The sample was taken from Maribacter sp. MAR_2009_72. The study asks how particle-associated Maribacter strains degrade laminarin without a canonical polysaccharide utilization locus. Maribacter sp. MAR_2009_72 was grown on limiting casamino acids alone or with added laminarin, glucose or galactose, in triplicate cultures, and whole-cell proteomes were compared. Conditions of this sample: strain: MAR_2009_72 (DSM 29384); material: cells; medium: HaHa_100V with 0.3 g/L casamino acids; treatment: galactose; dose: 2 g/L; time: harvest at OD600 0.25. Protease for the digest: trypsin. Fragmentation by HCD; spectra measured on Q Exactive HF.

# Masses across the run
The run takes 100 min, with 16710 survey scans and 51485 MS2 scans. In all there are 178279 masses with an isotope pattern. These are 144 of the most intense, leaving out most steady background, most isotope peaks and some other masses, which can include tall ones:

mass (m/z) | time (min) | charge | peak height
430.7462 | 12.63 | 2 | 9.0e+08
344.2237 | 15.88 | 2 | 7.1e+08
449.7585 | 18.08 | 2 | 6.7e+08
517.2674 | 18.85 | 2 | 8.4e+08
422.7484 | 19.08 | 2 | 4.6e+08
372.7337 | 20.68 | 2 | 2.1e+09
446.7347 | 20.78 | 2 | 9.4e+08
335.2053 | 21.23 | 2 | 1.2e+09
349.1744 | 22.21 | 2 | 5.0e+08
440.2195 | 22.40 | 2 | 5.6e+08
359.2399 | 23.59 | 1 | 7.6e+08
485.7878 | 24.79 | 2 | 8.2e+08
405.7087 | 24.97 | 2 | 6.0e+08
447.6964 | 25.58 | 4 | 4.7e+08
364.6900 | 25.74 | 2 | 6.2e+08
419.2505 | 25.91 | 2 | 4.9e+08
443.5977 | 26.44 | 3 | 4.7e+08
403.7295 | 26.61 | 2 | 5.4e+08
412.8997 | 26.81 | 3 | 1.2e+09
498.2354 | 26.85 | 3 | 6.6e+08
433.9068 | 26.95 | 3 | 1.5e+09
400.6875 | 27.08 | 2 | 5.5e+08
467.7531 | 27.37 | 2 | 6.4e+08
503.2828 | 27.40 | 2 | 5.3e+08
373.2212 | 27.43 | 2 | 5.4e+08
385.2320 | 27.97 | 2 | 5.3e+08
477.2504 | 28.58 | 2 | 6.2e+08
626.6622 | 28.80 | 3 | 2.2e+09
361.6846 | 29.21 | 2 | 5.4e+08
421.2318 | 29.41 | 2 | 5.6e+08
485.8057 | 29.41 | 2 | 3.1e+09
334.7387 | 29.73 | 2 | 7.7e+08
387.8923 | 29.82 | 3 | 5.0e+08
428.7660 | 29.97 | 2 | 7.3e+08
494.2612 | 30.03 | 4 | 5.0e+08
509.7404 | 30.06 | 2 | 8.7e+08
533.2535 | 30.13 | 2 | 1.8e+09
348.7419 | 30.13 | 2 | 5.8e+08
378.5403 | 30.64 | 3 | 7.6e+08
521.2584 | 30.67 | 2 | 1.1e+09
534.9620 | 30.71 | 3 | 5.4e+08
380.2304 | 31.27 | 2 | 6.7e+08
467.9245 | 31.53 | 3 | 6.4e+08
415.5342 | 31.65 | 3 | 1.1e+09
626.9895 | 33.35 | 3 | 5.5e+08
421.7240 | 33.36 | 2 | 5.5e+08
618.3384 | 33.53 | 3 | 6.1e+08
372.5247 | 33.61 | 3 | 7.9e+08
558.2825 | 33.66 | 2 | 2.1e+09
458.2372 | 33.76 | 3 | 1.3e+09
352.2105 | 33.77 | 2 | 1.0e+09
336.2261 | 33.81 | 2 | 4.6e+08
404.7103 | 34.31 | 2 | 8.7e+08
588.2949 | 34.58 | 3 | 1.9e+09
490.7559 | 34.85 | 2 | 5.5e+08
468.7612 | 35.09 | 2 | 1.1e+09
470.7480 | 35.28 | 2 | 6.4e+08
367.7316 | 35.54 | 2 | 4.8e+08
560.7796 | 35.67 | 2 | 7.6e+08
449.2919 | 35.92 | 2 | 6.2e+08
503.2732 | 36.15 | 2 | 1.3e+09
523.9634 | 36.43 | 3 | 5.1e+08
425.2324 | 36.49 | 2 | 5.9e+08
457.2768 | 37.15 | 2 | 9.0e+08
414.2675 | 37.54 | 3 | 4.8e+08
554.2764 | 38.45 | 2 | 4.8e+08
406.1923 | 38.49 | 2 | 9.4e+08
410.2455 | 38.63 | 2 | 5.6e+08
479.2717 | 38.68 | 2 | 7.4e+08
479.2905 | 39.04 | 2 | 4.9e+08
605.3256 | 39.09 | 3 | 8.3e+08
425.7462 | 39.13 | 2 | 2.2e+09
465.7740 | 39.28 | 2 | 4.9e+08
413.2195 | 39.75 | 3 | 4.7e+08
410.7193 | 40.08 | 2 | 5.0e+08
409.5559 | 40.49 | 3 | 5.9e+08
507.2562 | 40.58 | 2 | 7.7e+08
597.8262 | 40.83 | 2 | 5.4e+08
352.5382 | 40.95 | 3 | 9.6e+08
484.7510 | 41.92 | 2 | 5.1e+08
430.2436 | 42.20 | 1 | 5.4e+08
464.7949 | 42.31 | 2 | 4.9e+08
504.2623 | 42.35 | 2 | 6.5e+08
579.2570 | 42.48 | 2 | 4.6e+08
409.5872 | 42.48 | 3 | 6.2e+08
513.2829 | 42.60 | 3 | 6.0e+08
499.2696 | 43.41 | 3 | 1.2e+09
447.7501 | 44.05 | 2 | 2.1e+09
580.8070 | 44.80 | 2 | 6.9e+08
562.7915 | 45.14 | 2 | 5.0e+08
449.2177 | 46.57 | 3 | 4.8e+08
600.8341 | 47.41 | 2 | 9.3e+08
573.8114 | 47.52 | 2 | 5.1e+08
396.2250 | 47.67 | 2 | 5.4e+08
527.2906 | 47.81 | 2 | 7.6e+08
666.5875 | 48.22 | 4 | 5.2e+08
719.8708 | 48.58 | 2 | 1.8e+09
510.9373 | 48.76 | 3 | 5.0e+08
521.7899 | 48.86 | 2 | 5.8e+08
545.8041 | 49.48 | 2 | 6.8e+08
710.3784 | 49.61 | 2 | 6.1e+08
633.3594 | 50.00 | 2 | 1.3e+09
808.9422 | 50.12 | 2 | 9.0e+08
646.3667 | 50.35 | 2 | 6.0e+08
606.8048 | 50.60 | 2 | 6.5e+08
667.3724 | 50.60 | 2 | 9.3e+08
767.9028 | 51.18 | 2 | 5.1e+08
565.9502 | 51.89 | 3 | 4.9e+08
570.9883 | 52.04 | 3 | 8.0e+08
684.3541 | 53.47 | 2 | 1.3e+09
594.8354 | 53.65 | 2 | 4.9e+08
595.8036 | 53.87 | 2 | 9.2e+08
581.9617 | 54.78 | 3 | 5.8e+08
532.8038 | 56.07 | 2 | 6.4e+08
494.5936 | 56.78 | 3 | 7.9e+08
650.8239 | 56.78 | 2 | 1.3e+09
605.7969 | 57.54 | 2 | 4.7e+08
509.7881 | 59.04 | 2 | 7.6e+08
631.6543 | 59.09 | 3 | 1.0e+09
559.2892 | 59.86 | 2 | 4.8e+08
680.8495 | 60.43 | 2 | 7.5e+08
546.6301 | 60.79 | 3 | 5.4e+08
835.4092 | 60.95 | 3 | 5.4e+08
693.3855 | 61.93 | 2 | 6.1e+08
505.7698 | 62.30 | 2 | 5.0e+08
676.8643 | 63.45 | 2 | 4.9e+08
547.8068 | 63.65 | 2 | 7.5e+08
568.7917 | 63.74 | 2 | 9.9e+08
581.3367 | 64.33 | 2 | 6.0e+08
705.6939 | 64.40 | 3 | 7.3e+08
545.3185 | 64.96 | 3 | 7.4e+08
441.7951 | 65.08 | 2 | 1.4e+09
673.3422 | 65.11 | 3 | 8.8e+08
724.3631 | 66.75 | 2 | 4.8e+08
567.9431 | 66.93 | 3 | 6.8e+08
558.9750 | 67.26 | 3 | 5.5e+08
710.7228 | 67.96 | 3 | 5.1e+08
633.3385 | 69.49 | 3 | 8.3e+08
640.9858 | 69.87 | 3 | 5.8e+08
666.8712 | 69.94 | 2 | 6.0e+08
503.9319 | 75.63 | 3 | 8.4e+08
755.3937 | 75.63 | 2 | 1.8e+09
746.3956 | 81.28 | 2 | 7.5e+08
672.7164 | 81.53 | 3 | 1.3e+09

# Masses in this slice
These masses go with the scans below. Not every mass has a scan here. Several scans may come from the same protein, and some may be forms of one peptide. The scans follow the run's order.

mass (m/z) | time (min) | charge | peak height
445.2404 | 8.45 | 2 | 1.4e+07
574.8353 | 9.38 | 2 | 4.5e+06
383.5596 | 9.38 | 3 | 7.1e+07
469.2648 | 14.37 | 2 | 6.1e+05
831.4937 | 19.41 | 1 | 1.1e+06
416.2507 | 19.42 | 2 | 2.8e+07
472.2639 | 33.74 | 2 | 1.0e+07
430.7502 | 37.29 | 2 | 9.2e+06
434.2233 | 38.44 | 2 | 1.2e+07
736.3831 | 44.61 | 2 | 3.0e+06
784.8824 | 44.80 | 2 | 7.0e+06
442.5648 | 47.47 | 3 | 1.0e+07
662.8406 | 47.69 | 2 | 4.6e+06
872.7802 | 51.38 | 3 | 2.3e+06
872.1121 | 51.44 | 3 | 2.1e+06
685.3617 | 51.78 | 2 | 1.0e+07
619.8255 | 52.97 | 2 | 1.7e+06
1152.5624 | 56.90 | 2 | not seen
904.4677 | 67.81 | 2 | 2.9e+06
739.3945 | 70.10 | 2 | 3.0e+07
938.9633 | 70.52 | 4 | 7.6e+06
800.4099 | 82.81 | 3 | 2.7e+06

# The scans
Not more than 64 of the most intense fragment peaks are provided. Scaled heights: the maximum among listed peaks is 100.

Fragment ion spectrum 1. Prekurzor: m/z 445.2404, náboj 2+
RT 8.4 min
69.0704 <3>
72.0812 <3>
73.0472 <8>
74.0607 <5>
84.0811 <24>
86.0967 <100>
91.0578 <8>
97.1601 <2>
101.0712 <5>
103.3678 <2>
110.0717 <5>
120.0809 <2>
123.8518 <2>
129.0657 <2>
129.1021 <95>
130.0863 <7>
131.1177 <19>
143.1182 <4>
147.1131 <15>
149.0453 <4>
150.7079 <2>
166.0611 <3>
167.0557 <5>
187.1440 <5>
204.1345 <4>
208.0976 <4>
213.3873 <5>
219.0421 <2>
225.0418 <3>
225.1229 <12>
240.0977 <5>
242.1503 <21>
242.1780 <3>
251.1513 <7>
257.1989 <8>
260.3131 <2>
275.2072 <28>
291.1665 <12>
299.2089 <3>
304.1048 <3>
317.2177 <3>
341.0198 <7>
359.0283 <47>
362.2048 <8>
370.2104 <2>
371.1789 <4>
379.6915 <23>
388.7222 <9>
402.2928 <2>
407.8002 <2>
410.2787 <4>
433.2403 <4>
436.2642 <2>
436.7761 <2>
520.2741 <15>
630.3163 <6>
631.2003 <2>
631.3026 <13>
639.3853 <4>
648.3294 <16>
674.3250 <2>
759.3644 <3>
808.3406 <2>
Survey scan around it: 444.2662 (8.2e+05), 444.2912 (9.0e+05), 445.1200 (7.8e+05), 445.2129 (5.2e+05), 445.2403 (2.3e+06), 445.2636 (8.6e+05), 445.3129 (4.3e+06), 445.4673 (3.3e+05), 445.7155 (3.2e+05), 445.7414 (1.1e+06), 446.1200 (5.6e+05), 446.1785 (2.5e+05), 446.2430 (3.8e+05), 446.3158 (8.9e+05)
Interpreted peaks:
ion	m/z
imm. K-NH3	84.0811
imm. L/I	86.0967
imm. Q	101.0712
y1-H2O	129.1021
y1-NH3	130.0863
y1	147.1131
y2	204.1345
b2-NH3	225.1229
b2	242.1503
y3	291.1665
y4	362.2048
b3	370.2104
y8-H2O 2+	379.6915
y5	433.2403
y6	520.2741
y7-H2O	630.3163
y7-NH3	631.3026
y7	648.3294
y8-NH3	759.3644
Peptide: IQQSAASGK [confident]

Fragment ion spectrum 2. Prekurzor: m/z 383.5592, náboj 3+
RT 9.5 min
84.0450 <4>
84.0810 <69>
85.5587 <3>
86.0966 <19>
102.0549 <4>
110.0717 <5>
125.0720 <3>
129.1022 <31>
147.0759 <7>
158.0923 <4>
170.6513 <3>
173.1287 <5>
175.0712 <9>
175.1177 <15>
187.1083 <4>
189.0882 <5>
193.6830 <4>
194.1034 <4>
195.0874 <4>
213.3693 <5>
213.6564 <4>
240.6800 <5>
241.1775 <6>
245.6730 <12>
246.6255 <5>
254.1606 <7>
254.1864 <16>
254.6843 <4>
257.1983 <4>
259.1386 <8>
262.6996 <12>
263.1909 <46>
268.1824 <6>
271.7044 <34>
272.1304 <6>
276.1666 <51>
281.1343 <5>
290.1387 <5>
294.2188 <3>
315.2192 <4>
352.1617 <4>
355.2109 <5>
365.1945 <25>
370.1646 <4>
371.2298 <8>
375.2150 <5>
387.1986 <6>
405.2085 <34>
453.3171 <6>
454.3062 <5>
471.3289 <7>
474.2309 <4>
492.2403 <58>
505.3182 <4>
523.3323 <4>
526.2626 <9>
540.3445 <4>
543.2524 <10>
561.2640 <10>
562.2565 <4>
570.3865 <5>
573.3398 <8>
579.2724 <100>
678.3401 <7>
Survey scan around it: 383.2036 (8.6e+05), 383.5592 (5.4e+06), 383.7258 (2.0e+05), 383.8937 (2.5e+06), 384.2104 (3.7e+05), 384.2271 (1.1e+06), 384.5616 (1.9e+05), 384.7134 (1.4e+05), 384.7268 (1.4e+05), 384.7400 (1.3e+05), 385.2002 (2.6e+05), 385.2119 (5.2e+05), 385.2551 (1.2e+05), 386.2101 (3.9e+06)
Interpreted peaks:
ion	m/z
imm. E-H2O	84.0450
imm. K-NH3	84.0810
imm. L/I	86.0966
imm. E	102.0549
b2 2+	129.1022
SS-CO internal	147.0759
y1-NH3	158.0923
SS internal	175.0712
y1	175.1177
VS internal	187.1083
y3-H2O 2+	194.1034
y4 2+	246.6255
b2	257.1983
y2-NH3	259.1386
y2	276.1666
y5-H2O 2+	281.1343
y5 2+	290.1387
y3-H2O	387.1986
y3	405.2085
b4-H2O	453.3171
b4-NH3	454.3062
b4	471.3289
y4-H2O	474.2309
y4	492.2403
y5-H2O	561.2640
y5	579.2724
y6	678.3401
Peptide: KKLTVSSETR [confident]

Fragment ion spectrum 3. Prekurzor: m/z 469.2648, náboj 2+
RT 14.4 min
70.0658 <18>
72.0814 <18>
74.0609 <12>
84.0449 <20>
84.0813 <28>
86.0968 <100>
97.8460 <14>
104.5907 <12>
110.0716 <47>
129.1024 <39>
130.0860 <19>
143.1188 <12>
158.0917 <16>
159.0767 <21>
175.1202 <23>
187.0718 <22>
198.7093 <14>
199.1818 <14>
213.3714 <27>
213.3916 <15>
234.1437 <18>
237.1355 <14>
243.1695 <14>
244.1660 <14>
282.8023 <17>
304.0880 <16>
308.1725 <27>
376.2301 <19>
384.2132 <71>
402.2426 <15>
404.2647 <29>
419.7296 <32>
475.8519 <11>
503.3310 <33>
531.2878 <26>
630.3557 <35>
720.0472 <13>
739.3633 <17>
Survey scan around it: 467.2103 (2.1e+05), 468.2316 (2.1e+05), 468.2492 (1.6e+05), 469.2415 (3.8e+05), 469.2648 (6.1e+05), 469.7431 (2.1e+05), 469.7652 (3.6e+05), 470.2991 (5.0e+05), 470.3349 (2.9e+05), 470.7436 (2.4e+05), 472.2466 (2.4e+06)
Interpreted peaks:
ion	m/z
imm. V	72.0814
imm. E-H2O	84.0449
imm. L/I	86.0968
imm. H	110.0716
a2	143.1188
y1-NH3	158.0917
EG-CO internal	159.0767
y1	175.1202
EG internal	187.0718
HV internal	237.1355
b3	308.1725
y7 2+	384.2132
y4	402.2426
y8 2+	419.7296
y5	531.2878
y6	630.3557
Peptide: VAHVEGGIR [probable]

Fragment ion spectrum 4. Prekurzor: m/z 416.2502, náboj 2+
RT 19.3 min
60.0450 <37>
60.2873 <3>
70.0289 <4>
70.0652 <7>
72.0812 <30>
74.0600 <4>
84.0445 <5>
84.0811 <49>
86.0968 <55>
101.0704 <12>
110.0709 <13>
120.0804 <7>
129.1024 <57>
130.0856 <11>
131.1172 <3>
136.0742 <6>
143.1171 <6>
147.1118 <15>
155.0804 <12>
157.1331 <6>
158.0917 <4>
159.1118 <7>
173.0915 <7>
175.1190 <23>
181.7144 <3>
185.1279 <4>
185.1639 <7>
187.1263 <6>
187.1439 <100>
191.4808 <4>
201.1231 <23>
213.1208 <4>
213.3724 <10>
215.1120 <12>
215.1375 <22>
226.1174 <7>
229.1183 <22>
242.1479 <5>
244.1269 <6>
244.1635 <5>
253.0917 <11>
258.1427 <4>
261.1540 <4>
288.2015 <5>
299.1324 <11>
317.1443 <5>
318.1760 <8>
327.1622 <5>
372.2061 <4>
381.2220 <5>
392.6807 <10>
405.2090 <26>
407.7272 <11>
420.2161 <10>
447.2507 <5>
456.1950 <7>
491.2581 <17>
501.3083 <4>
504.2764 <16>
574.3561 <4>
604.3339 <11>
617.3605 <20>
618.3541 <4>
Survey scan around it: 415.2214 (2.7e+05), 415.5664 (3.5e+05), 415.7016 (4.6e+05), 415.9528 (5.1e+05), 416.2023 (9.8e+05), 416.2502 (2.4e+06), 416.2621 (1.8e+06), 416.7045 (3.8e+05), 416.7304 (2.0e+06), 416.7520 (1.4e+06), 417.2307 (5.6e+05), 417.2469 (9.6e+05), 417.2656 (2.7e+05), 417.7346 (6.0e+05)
Interpreted peaks:
ion	m/z
imm. S	60.0450
imm. V	72.0812
a1	74.0600
imm. K-NH3	84.0811
imm. L/I	86.0968
y1-H2O	129.1024
y1-NH3	130.0856
y1	147.1118
a2	187.1439
b2	215.1375
y2-NH3	244.1269
y2	261.1540
y3	318.1760
y4	405.2090
y5	504.2764
y6	617.3605
Peptide: TIIVSGNK [confident]

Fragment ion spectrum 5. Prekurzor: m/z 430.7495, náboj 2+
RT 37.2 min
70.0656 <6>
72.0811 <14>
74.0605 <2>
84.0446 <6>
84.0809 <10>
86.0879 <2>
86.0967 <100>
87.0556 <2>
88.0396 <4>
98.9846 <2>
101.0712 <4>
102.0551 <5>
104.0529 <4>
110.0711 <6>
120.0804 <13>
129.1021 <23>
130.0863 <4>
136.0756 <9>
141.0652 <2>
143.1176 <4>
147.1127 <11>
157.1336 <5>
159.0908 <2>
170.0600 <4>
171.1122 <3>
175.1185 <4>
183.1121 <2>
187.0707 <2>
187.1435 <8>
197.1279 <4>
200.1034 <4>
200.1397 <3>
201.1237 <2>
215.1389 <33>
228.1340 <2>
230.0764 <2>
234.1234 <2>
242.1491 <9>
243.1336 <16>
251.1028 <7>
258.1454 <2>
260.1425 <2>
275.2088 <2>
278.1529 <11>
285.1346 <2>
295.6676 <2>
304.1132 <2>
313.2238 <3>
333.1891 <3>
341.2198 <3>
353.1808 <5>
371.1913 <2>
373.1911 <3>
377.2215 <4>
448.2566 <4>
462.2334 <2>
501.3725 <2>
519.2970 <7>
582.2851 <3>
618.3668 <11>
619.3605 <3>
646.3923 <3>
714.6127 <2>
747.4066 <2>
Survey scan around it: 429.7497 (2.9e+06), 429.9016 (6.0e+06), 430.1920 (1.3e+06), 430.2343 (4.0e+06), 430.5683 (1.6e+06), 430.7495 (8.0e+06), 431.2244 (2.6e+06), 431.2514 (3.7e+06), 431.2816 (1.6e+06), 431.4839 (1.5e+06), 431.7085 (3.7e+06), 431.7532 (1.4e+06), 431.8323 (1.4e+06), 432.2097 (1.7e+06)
Interpreted peaks:
ion	m/z
imm. V	72.0811
imm. E-H2O	84.0446
imm. K-NH3	84.0809
imm. L/I	86.0967
imm. E	102.0551
imm. M	104.0529
y1-H2O	129.1021
y1-NH3	130.0863
VA-CO internal	143.1176
y1	147.1127
VA internal	171.1122
a2	215.1389
VAA internal	242.1491
b2	243.1336
y2-H2O	260.1425
y2	278.1529
VAAV internal	341.2198
EVAA internal	371.1913
AAVM internal	373.1911
y3	377.2215
y4	448.2566
y5	519.2970
y6	618.3668
y7	747.4066
Peptide: LEVAAVMK [confident]
Protein: a variant or close relative of Bifunctional 4-hydroxy-2-oxoglutarate aldolase/2-dehydro-3-deoxy-phosphogluconate aldolase (V1I91_03405, A0ABU7IQ66, Maribacter cobaltidurans)

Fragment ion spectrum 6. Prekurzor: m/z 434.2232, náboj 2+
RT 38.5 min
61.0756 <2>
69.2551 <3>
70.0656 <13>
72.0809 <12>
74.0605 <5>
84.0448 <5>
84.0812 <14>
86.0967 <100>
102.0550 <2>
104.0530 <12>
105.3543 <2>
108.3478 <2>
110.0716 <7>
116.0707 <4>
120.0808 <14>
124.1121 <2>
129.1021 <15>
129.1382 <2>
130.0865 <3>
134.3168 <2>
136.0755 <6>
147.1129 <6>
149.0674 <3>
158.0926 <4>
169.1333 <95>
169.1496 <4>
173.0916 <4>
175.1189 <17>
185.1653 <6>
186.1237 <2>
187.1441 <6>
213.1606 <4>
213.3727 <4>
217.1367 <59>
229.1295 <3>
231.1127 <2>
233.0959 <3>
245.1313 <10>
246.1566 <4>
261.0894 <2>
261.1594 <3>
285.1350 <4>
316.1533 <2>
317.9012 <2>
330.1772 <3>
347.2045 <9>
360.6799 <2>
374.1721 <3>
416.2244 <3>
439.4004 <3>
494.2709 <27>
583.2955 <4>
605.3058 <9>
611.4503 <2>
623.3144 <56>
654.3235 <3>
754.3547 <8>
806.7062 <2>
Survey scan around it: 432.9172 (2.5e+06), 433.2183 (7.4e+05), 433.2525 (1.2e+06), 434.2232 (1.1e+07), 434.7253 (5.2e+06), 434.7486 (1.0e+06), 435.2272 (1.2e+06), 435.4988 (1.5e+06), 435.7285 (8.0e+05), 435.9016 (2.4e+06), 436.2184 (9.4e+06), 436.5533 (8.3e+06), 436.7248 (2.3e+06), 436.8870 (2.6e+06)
Interpreted peaks:
ion	m/z
imm. T	74.0605
imm. E-H2O	84.0448
imm. L/I	86.0967
imm. E	102.0550
imm. M	104.0530
imm. F	120.0808
y1-NH3	158.0926
TA internal	173.0916
y1	175.1189
a2	217.1367
y2-NH3	229.1295
ME-CO internal	233.0959
b2	245.1313
y2	246.1566
ME internal	261.0894
y3-NH3	330.1772
y3	347.2045
b3	374.1721
y4	494.2709
y5-H2O	605.3058
y5	623.3144
y6	754.3547
Peptide: LMEFTAR [confident]
Protein: Bifunctional 4-hydroxy-2-oxoglutarate aldolase/2-dehydro-3-deoxy-phosphogluconate aldolase (V1I91_03405, A0ABU7IQ66, Maribacter cobaltidurans)

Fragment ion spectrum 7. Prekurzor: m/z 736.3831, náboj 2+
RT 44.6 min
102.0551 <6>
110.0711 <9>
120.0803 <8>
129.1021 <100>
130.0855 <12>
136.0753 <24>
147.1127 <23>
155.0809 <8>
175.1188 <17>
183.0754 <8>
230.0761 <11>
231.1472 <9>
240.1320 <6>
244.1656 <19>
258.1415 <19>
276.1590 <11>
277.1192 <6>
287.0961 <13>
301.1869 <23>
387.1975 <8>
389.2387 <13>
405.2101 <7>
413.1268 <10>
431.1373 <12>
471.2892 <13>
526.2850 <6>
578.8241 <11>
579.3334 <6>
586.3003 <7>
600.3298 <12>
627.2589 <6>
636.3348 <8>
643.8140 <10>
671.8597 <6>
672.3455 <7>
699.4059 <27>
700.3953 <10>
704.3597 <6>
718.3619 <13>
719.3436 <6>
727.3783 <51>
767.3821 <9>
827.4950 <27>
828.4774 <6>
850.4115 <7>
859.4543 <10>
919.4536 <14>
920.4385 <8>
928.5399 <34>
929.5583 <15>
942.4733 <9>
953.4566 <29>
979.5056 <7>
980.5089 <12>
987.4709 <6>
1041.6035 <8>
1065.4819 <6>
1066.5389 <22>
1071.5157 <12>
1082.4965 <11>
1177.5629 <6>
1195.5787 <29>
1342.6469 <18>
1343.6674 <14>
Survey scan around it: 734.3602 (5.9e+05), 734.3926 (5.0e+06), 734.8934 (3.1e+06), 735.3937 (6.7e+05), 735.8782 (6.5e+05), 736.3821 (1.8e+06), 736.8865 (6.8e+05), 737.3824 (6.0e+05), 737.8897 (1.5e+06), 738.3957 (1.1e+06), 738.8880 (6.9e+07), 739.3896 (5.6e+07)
Interpreted peaks:
ion	m/z
imm. E	102.0551
imm. F	120.0803
y1-H2O	129.1021
y1-NH3	130.0855
imm. Y	136.0753
y1	147.1127
y2-H2O	258.1415
y2	276.1590
b3-H2O	387.1975
y3	389.2387
b3	405.2101
b6	704.3597
y6	767.3821
b8	919.4536
y8	953.4566
b9-NH3	1065.4819
y9	1066.5389
b9	1082.4965
y10-H2O	1177.5629
b10	1195.5787
y11	1342.6469
Peptide: KFELGETNYLEK as its M+1 isotope [confident]

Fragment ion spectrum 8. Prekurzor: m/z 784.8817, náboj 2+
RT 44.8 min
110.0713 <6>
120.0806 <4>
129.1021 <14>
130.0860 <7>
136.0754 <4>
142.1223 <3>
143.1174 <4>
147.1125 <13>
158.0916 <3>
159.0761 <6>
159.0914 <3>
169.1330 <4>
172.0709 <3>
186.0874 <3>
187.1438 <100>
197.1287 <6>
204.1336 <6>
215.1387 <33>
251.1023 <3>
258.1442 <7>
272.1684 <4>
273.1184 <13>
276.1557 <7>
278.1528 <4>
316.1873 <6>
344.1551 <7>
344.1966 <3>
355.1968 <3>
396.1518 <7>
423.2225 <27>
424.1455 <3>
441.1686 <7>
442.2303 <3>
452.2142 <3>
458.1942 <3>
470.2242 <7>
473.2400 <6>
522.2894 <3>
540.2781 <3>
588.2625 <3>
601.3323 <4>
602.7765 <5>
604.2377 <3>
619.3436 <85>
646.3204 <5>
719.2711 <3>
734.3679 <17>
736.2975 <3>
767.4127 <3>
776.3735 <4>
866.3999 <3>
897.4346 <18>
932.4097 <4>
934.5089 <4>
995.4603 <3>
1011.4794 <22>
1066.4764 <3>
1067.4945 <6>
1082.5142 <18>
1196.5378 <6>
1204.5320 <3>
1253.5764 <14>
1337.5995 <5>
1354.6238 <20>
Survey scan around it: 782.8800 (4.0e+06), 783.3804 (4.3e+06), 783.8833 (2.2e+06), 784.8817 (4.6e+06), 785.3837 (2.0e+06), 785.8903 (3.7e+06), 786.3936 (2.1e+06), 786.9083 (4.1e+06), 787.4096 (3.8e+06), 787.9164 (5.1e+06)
Interpreted peaks:
ion	m/z
imm. F	120.0806
y1-H2O	129.1021
y1-NH3	130.0860
imm. Y	136.0754
y1	147.1125
NA-CO internal	158.0916
TG internal	159.0761
GN internal	172.0709
NA internal	186.0874
a2	187.1438
b2-H2O	197.1287
b2	215.1387
y2-H2O	258.1442
TGN internal	273.1184
y2	276.1557
b3	316.1873
TGNA internal	344.1551
PVF internal	344.1966
b4-H2O	355.1968
y3	423.2225
b5-NH3	470.2242
PVFE internal	473.2400
y4	522.2894
b6-H2O	540.2781
y5-H2O	601.3323
y5	619.3436
y6	734.3679
precursor-NH3 2+	776.3735
y7	897.4346
b9-H2O	932.4097
y8	1011.4794
y9	1082.5142
y11	1253.5764
y12-NH3	1337.5995
y12	1354.6238
Peptide: TITGNANYDPVFEK [confident]

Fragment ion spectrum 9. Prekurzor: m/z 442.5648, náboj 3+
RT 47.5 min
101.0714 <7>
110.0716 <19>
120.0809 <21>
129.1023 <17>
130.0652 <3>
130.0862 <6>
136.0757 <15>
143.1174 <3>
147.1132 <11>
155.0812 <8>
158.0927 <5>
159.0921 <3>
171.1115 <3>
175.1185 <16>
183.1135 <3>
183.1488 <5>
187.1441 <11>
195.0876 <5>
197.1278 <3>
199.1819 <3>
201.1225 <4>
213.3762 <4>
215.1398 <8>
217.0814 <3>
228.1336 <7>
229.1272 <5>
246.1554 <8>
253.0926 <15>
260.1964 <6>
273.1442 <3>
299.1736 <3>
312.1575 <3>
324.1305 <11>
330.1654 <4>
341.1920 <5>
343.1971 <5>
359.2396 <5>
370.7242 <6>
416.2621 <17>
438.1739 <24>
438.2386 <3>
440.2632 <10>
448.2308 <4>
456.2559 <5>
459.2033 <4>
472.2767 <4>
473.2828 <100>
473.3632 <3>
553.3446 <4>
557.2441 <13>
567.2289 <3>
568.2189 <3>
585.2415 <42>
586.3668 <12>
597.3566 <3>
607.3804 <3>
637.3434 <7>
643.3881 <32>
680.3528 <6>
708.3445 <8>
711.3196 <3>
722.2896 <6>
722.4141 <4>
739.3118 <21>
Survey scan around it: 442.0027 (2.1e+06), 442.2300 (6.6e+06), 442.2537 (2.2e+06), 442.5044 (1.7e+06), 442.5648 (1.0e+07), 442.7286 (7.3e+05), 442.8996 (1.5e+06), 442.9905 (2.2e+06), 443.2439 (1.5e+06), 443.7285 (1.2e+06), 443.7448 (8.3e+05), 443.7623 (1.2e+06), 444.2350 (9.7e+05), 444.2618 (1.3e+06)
Interpreted peaks:
ion	m/z
imm. H	110.0716
imm. F	120.0809
GL-CO internal	143.1174
PG internal	155.0812
y1-NH3	158.0927
GL internal	171.1115
y1	175.1185
GLG internal	228.1336
y2-NH3	229.1272
y2	246.1554
b2	253.0926
GGLA internal	299.1736
b3	324.1305
y3	359.2396
y8 2+	370.7242
y4	416.2621
b4	438.1739
y5-NH3	456.2559
y5	473.2828
a5	557.2441
b5-H2O	567.2289
b5-NH3	568.2189
b5	585.2415
y6	586.3668
y7	643.3881
a7	711.3196
b7-NH3	722.2896
b7	739.3118
Peptide: DHANFPGLGGLAR as its M+1 isotope [confident]

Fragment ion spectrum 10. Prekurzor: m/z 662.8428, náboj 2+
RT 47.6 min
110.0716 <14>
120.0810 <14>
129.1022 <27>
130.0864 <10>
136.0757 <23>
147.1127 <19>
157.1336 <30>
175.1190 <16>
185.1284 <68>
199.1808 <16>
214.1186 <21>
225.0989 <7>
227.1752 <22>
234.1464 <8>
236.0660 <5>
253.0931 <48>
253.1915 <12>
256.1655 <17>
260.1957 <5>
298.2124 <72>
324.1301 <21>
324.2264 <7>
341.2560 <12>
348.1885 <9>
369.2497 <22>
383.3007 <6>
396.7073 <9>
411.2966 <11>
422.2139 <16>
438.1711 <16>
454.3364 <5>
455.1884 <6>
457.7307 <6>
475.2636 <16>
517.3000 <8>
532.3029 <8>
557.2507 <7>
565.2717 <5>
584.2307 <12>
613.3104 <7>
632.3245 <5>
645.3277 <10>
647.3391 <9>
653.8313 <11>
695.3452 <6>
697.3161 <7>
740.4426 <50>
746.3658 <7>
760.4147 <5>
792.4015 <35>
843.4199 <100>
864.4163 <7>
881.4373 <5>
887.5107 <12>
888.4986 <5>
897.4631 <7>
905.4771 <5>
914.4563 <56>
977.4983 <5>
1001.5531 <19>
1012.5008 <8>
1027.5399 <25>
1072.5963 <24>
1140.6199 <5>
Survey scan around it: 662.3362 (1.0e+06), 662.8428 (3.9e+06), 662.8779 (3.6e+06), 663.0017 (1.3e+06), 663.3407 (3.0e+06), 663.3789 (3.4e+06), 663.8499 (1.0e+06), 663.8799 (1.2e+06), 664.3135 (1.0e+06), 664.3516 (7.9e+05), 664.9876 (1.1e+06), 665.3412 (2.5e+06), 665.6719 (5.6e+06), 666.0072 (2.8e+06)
Interpreted peaks:
ion	m/z
imm. H	110.0716
imm. F	120.0810
y1	175.1190
a2	225.0989
b2	253.0931
b3	324.1301
b4	438.1711
precursor-H2O 2+	653.8313
y8	740.4426
y9	887.5107
y10	1001.5531
y11	1072.5963
Peptide: DHANFPGLGGLAR [probable]
Looks chimeric with: ALLLAPNDQEIK, 2+, precursor 662.88. Ions: y1 147.1127, b2 185.1284, y2 260.1957, b3 298.2124, b4 411.2966, y4 517.3000, y5 632.3245, y6 746.3658, y7 843.4199, y8 914.4563, y9 1027.5399, y10 1140.6199

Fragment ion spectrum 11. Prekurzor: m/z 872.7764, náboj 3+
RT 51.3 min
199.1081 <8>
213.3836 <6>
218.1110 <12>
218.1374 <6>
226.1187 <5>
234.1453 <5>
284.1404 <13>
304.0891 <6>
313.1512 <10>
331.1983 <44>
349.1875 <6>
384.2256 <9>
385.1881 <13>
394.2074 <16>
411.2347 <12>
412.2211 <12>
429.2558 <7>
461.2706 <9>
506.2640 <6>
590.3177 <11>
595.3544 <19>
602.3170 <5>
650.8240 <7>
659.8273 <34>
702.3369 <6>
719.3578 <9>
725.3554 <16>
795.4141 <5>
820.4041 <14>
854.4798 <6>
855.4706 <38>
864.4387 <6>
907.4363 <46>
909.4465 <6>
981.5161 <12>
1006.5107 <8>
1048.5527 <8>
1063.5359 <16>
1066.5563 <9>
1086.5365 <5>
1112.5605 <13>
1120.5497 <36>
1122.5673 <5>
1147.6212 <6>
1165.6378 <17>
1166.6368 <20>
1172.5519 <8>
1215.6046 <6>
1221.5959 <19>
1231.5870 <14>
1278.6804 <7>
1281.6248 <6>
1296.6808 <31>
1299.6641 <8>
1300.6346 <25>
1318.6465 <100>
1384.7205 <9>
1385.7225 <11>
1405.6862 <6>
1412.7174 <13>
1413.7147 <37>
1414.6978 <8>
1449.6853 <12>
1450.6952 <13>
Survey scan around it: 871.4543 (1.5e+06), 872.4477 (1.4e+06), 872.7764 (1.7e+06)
Interpreted peaks:
ion	m/z
PT internal	199.1081
PQ internal	226.1187
PW internal	284.1404
PTGG internal	313.1512
PWT internal	385.1881
KGPQ internal	411.2347
PTGGV internal	412.2211
y4	461.2706
y5	590.3177
b6	595.3544
y13-H2O 2+	650.8240
y13 2+	659.8273
y6-NH3	702.3369
y6	719.3578
y14 2+	725.3554
y7	820.4041
y8	907.4363
y9	1006.5107
b10-H2O	1048.5527
y10	1063.5359
b10	1066.5563
y11	1120.5497
b11-H2O	1147.6212
b11	1165.6378
b11 isotope	1166.6368
y23 2+	1215.6046
y12	1221.5959
b12-H2O	1278.6804
b12	1296.6808
y13-H2O	1300.6346
y13	1318.6465
y14	1449.6853
y14 isotope	1450.6952
Peptide: AIKGPQPWTSVMPTGGVSTEESNLK as its M+2 isotope [confident]
Protein: Bifunctional 4-hydroxy-2-oxoglutarate aldolase/2-dehydro-3-deoxy-phosphogluconate aldolase (V1I91_03405, A0ABU7IQ66, Maribacter cobaltidurans)

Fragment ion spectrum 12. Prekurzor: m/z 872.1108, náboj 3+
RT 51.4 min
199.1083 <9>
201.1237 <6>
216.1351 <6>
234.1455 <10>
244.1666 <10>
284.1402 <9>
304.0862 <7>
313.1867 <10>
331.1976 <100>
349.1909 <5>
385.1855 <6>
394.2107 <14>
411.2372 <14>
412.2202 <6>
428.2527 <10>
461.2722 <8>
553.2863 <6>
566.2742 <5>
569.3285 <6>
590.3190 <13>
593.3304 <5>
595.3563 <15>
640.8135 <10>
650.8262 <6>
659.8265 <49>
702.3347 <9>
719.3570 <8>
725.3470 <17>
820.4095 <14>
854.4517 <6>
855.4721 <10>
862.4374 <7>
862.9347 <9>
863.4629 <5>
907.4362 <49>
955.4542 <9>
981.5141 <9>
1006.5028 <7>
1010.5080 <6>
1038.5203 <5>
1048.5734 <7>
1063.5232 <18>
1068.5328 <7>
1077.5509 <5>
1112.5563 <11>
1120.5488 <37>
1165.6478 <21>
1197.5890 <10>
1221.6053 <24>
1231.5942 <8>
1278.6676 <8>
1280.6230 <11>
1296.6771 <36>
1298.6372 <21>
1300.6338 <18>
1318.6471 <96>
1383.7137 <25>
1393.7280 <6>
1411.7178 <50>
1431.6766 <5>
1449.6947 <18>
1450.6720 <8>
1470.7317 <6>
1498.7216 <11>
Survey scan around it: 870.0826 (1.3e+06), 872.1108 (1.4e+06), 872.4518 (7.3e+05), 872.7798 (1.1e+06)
Interpreted peaks:
ion	m/z
PT internal	199.1083
PW internal	284.1402
PWT internal	385.1855
KGPQ internal	411.2372
PTGGV internal	412.2202
y4	461.2722
y5	590.3190
b6	595.3563
y13-H2O 2+	650.8262
y13 2+	659.8265
y6-NH3	702.3347
y6	719.3570
y14 2+	725.3470
y7	820.4095
b17 2+	854.4517
y8	907.4362
y9	1006.5028
b10-H2O	1048.5734
y10	1063.5232
b21-H2O 2+	1068.5328
y11	1120.5488
b11	1165.6478
y12	1221.6053
b12-H2O	1278.6676
b12	1296.6771
y13-H2O	1300.6338
y13	1318.6471
b13	1393.7280
y14-H2O	1431.6766
y14	1449.6947
Peptide: AIKGPQPWTSVMPTGGVSTEESNLK [confident]
Protein: Bifunctional 4-hydroxy-2-oxoglutarate aldolase/2-dehydro-3-deoxy-phosphogluconate aldolase (V1I91_03405, A0ABU7IQ66, Maribacter cobaltidurans)

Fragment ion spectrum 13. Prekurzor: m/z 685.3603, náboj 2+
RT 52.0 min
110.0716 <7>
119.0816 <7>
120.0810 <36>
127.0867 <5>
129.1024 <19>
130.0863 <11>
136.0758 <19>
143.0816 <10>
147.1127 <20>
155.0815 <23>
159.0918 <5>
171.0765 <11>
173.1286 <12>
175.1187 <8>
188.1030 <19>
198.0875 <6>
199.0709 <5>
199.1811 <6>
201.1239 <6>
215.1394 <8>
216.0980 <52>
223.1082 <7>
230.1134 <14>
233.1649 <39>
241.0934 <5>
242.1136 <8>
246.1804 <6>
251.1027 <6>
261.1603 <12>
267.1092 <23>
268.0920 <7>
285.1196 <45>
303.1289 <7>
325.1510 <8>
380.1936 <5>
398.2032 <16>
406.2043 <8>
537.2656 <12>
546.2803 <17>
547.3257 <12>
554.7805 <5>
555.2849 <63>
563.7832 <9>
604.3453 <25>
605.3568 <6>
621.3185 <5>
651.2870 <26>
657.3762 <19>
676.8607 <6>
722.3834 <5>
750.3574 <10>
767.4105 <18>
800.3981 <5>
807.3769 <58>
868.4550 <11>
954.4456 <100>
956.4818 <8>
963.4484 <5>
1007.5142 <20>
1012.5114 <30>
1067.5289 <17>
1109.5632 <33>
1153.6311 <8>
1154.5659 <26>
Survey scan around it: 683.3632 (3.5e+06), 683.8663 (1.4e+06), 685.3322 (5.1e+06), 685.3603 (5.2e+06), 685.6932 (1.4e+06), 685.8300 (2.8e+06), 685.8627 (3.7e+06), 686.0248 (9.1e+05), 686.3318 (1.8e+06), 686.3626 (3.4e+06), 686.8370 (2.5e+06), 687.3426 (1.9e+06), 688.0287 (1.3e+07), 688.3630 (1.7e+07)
Interpreted peaks:
ion	m/z
imm. F	120.0810
y1-H2O	129.1024
y1-NH3	130.0863
imm. Y	136.0758
y1	147.1127
a2	233.1649
PGS internal	242.1136
y2	246.1804
b2	261.1603
y11-H2O 2+	546.2803
y5	547.3257
y11 2+	555.2849
y6	604.3453
y7	767.4105
y8	868.4550
y10	1012.5114
y11	1109.5632
Peptide: LFPGSTYGPGFVK [confident]
Protein: Bifunctional 4-hydroxy-2-oxoglutarate aldolase/2-dehydro-3-deoxy-phosphogluconate aldolase (V1I91_03405, A0ABU7IQ66, Maribacter cobaltidurans)
Looks chimeric with: NTSIFGVNMGSSR, 2+, precursor 685.33. Ions: y1 175.1187, b2 216.0980, b3 303.1289, y4 406.2043, y6 651.2870, y7 750.3574, y8 807.3769, y9 954.4456, y10 1067.5289, y11 1154.5659

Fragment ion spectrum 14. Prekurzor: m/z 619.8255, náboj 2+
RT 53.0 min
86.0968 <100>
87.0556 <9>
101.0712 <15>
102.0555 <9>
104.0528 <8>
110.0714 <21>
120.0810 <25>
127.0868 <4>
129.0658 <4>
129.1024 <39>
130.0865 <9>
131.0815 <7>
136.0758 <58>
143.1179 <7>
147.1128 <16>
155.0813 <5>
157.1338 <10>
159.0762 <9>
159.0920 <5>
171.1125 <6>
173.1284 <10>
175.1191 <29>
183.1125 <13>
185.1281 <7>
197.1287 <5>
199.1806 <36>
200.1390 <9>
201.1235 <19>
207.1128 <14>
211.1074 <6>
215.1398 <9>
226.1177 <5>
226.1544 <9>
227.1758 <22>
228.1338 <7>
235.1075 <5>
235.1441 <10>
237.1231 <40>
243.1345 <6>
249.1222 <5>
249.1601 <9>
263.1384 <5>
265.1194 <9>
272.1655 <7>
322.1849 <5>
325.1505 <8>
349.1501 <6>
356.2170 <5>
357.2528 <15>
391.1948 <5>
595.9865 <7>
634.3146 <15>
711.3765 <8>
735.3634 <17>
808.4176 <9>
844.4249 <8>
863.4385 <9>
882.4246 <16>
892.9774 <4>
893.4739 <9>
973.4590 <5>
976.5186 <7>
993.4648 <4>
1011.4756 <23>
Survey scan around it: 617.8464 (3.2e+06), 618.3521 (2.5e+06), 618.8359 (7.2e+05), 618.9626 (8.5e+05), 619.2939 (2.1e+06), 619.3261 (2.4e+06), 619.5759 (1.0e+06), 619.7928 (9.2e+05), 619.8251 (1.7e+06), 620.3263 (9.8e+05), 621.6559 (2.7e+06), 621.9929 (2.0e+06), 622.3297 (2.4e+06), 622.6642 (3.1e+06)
Interpreted peaks:
ion	m/z
imm. L/I	86.0968
imm. E	102.0555
imm. F	120.0810
y1	175.1191
a2	199.1806
b2	227.1758
b3	356.2170
y3	391.1948
y6	634.3146
y7	735.3634
y8	882.4246
y9-H2O	993.4648
y9	1011.4756
Peptide: LLEFTGSVTDR as its M+1 isotope [confident]

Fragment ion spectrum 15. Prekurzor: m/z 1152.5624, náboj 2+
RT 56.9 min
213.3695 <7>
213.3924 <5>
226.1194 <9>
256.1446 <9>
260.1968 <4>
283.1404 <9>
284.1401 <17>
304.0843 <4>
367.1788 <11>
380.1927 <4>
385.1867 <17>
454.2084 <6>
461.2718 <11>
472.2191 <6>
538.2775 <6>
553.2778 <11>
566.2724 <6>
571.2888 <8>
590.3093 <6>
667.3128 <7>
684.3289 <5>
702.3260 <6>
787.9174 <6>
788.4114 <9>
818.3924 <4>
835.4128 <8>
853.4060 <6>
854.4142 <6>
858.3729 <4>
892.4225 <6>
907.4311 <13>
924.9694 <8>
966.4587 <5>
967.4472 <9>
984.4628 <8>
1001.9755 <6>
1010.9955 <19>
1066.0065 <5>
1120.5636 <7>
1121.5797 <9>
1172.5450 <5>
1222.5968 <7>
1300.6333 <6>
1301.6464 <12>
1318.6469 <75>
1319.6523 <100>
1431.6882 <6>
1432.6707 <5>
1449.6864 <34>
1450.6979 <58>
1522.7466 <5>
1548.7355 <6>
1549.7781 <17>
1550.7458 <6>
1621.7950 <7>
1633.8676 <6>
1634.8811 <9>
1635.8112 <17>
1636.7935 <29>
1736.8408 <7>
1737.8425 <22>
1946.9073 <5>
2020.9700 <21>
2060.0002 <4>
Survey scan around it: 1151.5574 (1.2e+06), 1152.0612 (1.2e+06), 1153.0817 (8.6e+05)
Interpreted peaks:
ion	m/z
y2	260.1968
b3	283.1404
PWT-H2O internal	367.1788
b4	380.1927
PWT internal	385.1867
y4	461.2718
PWTS internal	472.2191
a5	538.2775
b5	566.2724
PWTSV internal	571.2888
y5	590.3093
b6	667.3128
y6-NH3	702.3260
y16 2+	818.3924
b8-H2O	835.4128
b8	853.4060
b8 isotope	854.4142
y8	907.4311
b9-H2O	966.4587
b9-NH3	967.4472
b9	984.4628
y19-NH3 2+	1001.9755
y20-NH3 2+	1066.0065
y11	1120.5636
y13-H2O	1300.6333
y13-H2O isotope	1301.6464
y13	1318.6469
y13 isotope	1319.6523
y14-H2O	1431.6882
y14-NH3	1432.6707
y14	1449.6864
y14 isotope	1450.6979
y15	1548.7355
y16	1635.8112
y17	1736.8408
y17 isotope	1737.8425
Peptide: GPQPWTSVMPTGGVSTEESNLK as its M+2 isotope [confident]
Protein: Bifunctional 4-hydroxy-2-oxoglutarate aldolase/2-dehydro-3-deoxy-phosphogluconate aldolase (V1I91_03405, A0ABU7IQ66, Maribacter cobaltidurans)

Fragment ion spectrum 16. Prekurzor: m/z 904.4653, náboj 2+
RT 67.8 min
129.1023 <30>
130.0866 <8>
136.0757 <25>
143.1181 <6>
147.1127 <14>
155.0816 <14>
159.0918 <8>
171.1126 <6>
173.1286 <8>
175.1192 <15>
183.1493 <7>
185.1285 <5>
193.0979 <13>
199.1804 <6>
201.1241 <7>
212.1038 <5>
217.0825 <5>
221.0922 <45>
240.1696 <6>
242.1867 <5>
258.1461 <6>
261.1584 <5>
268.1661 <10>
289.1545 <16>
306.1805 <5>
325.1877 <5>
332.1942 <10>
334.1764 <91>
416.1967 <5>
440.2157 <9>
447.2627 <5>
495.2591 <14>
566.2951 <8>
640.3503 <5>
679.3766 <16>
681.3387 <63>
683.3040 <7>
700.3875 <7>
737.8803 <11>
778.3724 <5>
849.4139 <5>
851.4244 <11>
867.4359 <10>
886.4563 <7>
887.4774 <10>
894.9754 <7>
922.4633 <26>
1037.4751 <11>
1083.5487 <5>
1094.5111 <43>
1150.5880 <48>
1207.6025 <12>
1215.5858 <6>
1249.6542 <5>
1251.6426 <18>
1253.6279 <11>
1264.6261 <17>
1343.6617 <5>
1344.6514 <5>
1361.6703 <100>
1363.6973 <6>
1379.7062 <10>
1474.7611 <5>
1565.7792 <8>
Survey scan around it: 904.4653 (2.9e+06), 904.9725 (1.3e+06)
Interpreted peaks:
ion	m/z
y1-H2O	129.1023
y1-NH3	130.0866
imm. Y	136.0757
GI-CO internal	143.1181
y1	147.1127
PG internal	155.0816
GI internal	171.1126
LA internal	185.1285
a2	193.0979
b2	221.0922
y2-NH3	258.1461
IPG internal	268.1661
a3	306.1805
PGIG internal	325.1877
y3	332.1942
b3	334.1764
PGIGD internal	440.2157
b4	447.2627
y4	495.2591
y5	566.2951
y6	679.3766
y14 2+	681.3387
y15 2+	737.8803
y8	851.4244
y17-NH3 2+	867.4359
b9	886.4563
y9	922.4633
y11	1094.5111
y12	1207.6025
y13	1264.6261
y14-H2O	1343.6617
y14-NH3	1344.6514
y14	1361.6703
y15	1474.7611
Peptide: GYIIPGIGDAGDLAYGQK [confident]
Protein: Uracil phosphoribosyltransferase (SAMN05192545_0837, A0ABY0U674, Maribacter dokdonensis)

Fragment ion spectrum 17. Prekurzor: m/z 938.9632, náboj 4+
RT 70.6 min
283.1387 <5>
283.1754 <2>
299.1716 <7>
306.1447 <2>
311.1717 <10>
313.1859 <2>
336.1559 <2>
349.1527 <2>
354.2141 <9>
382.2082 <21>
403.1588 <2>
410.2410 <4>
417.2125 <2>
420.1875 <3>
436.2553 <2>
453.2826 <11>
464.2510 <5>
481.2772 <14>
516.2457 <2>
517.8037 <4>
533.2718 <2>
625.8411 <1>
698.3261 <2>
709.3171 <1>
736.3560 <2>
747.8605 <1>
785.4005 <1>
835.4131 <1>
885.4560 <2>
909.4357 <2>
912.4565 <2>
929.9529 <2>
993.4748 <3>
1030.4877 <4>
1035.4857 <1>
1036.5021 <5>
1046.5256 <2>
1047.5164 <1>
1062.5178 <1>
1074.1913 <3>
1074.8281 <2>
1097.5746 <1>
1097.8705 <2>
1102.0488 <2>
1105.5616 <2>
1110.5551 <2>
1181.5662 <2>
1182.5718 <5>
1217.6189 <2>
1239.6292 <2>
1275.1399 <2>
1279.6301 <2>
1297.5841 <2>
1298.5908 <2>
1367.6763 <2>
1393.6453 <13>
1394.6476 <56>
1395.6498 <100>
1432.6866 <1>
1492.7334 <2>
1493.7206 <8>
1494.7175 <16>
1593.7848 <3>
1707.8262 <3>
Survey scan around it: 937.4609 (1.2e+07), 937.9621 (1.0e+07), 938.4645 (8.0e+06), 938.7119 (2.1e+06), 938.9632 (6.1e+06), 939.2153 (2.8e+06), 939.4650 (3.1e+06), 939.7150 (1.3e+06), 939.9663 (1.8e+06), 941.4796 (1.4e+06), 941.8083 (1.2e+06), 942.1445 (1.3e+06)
Interpreted peaks:
ion	m/z
b3	299.1716
b5-NH3	516.2457
y9 2+	517.8037
b5	533.2718
y11 2+	625.8411
y14 2+	785.4005
y16 2+	885.4560
y27 3+	993.4748
b19 2+	1035.4857
y19 2+	1046.5256
y20-NH3 2+	1102.0488
y20 2+	1110.5551
y22 2+	1217.6189
y23 2+	1275.1399
y25 2+	1367.6763
Peptide: INAYALQDEGQDTIQANHSLGFDTDLRDFTIAAK as its M+1 isotope [probable]

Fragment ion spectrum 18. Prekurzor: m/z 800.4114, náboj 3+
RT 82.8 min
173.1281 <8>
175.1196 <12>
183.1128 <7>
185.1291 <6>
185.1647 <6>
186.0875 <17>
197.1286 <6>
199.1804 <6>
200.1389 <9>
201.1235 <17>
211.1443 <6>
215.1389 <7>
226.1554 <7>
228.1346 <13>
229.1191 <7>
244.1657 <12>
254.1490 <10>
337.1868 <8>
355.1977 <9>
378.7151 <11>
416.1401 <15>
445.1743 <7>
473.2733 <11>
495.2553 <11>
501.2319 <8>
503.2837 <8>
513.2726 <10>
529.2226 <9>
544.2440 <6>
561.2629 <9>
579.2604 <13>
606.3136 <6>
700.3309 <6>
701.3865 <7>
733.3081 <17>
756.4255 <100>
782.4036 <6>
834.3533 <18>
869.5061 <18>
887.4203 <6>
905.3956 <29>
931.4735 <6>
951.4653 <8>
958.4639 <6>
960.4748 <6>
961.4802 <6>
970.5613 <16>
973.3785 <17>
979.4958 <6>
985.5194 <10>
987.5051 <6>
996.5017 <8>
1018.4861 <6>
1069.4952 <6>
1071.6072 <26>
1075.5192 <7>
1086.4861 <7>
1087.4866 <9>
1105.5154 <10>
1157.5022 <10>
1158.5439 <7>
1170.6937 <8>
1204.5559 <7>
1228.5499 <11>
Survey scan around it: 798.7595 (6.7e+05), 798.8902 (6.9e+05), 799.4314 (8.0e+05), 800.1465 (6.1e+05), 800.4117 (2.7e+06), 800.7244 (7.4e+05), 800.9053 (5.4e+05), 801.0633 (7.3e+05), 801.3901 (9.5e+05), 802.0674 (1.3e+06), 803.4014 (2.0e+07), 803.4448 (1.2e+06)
Interpreted peaks:
ion	m/z
b2	186.0875
y2-H2O	226.1554
y2	244.1657
PGV internal	254.1490
PGVT internal	355.1977
y8 2+	378.7151
b4	416.1401
WEE internal	445.1743
a5	501.2319
y5	503.2837
b5	529.2226
DIWE internal	544.2440
y8	756.4255
y9	869.5061
y10	970.5613
b8	973.3785
y11	1071.6072
b9	1086.4861
b9 isotope	1087.4866
b10	1157.5022
y12	1170.6937
b11	1228.5499
Peptide: NADDIWEEIAAVTTLPGVTSAPK as its M+1 isotope [confident]

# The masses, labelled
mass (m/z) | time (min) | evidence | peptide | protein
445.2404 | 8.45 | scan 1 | IQQSAASGK | -
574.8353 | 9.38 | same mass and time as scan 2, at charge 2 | KKLTVSSETR | -
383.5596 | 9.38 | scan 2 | KKLTVSSETR | -
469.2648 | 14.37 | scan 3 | VAHVEGGIR | -
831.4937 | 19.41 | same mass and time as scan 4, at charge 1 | TIIVSGNK | -
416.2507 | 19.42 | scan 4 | TIIVSGNK | -
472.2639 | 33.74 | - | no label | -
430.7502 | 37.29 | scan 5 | LEVAAVMK | a variant or close relative of Bifunctional 4-hydroxy-2-oxoglutarate aldolase/2-dehydro-3-deoxy-phosphogluconate aldolase (A0ABU7IQ66)
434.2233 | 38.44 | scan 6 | LMEFTAR | Bifunctional 4-hydroxy-2-oxoglutarate aldolase/2-dehydro-3-deoxy-phosphogluconate aldolase (A0ABU7IQ66)
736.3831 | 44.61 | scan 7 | KFELGETNYLEK as its M+1 isotope | -
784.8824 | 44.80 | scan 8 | TITGNANYDPVFEK | -
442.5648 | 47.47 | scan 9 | DHANFPGLGGLAR as its M+1 isotope | -
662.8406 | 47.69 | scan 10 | DHANFPGLGGLAR | -
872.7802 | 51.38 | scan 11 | AIKGPQPWTSVMPTGGVSTEESNLK as its M+2 isotope | Bifunctional 4-hydroxy-2-oxoglutarate aldolase/2-dehydro-3-deoxy-phosphogluconate aldolase (A0ABU7IQ66)
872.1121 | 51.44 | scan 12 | AIKGPQPWTSVMPTGGVSTEESNLK | Bifunctional 4-hydroxy-2-oxoglutarate aldolase/2-dehydro-3-deoxy-phosphogluconate aldolase (A0ABU7IQ66)
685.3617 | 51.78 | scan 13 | LFPGSTYGPGFVK | Bifunctional 4-hydroxy-2-oxoglutarate aldolase/2-dehydro-3-deoxy-phosphogluconate aldolase (A0ABU7IQ66)
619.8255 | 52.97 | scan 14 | LLEFTGSVTDR as its M+1 isotope | -
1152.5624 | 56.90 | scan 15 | GPQPWTSVMPTGGVSTEESNLK as its M+2 isotope | Bifunctional 4-hydroxy-2-oxoglutarate aldolase/2-dehydro-3-deoxy-phosphogluconate aldolase (A0ABU7IQ66)
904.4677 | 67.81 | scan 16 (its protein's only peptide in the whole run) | GYIIPGIGDAGDLAYGQK | Uracil phosphoribosyltransferase (A0ABY0U674) (rests on one peptide)
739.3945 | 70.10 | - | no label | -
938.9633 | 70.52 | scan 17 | INAYALQDEGQDTIQANHSLGFDTDLRDFTIAAK as its M+1 isotope | -
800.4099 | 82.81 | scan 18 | NADDIWEEIAAVTTLPGVTSAPK as its M+1 isotope | -

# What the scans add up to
- Scans 5, 6, 11, 12, 13 and 15: 5 peptides of Bifunctional 4-hydroxy-2-oxoglutarate aldolase/2-dehydro-3-deoxy-phosphogluconate aldolase (V1I91_03405, A0ABU7IQ66, Maribacter cobaltidurans) or of its close relatives.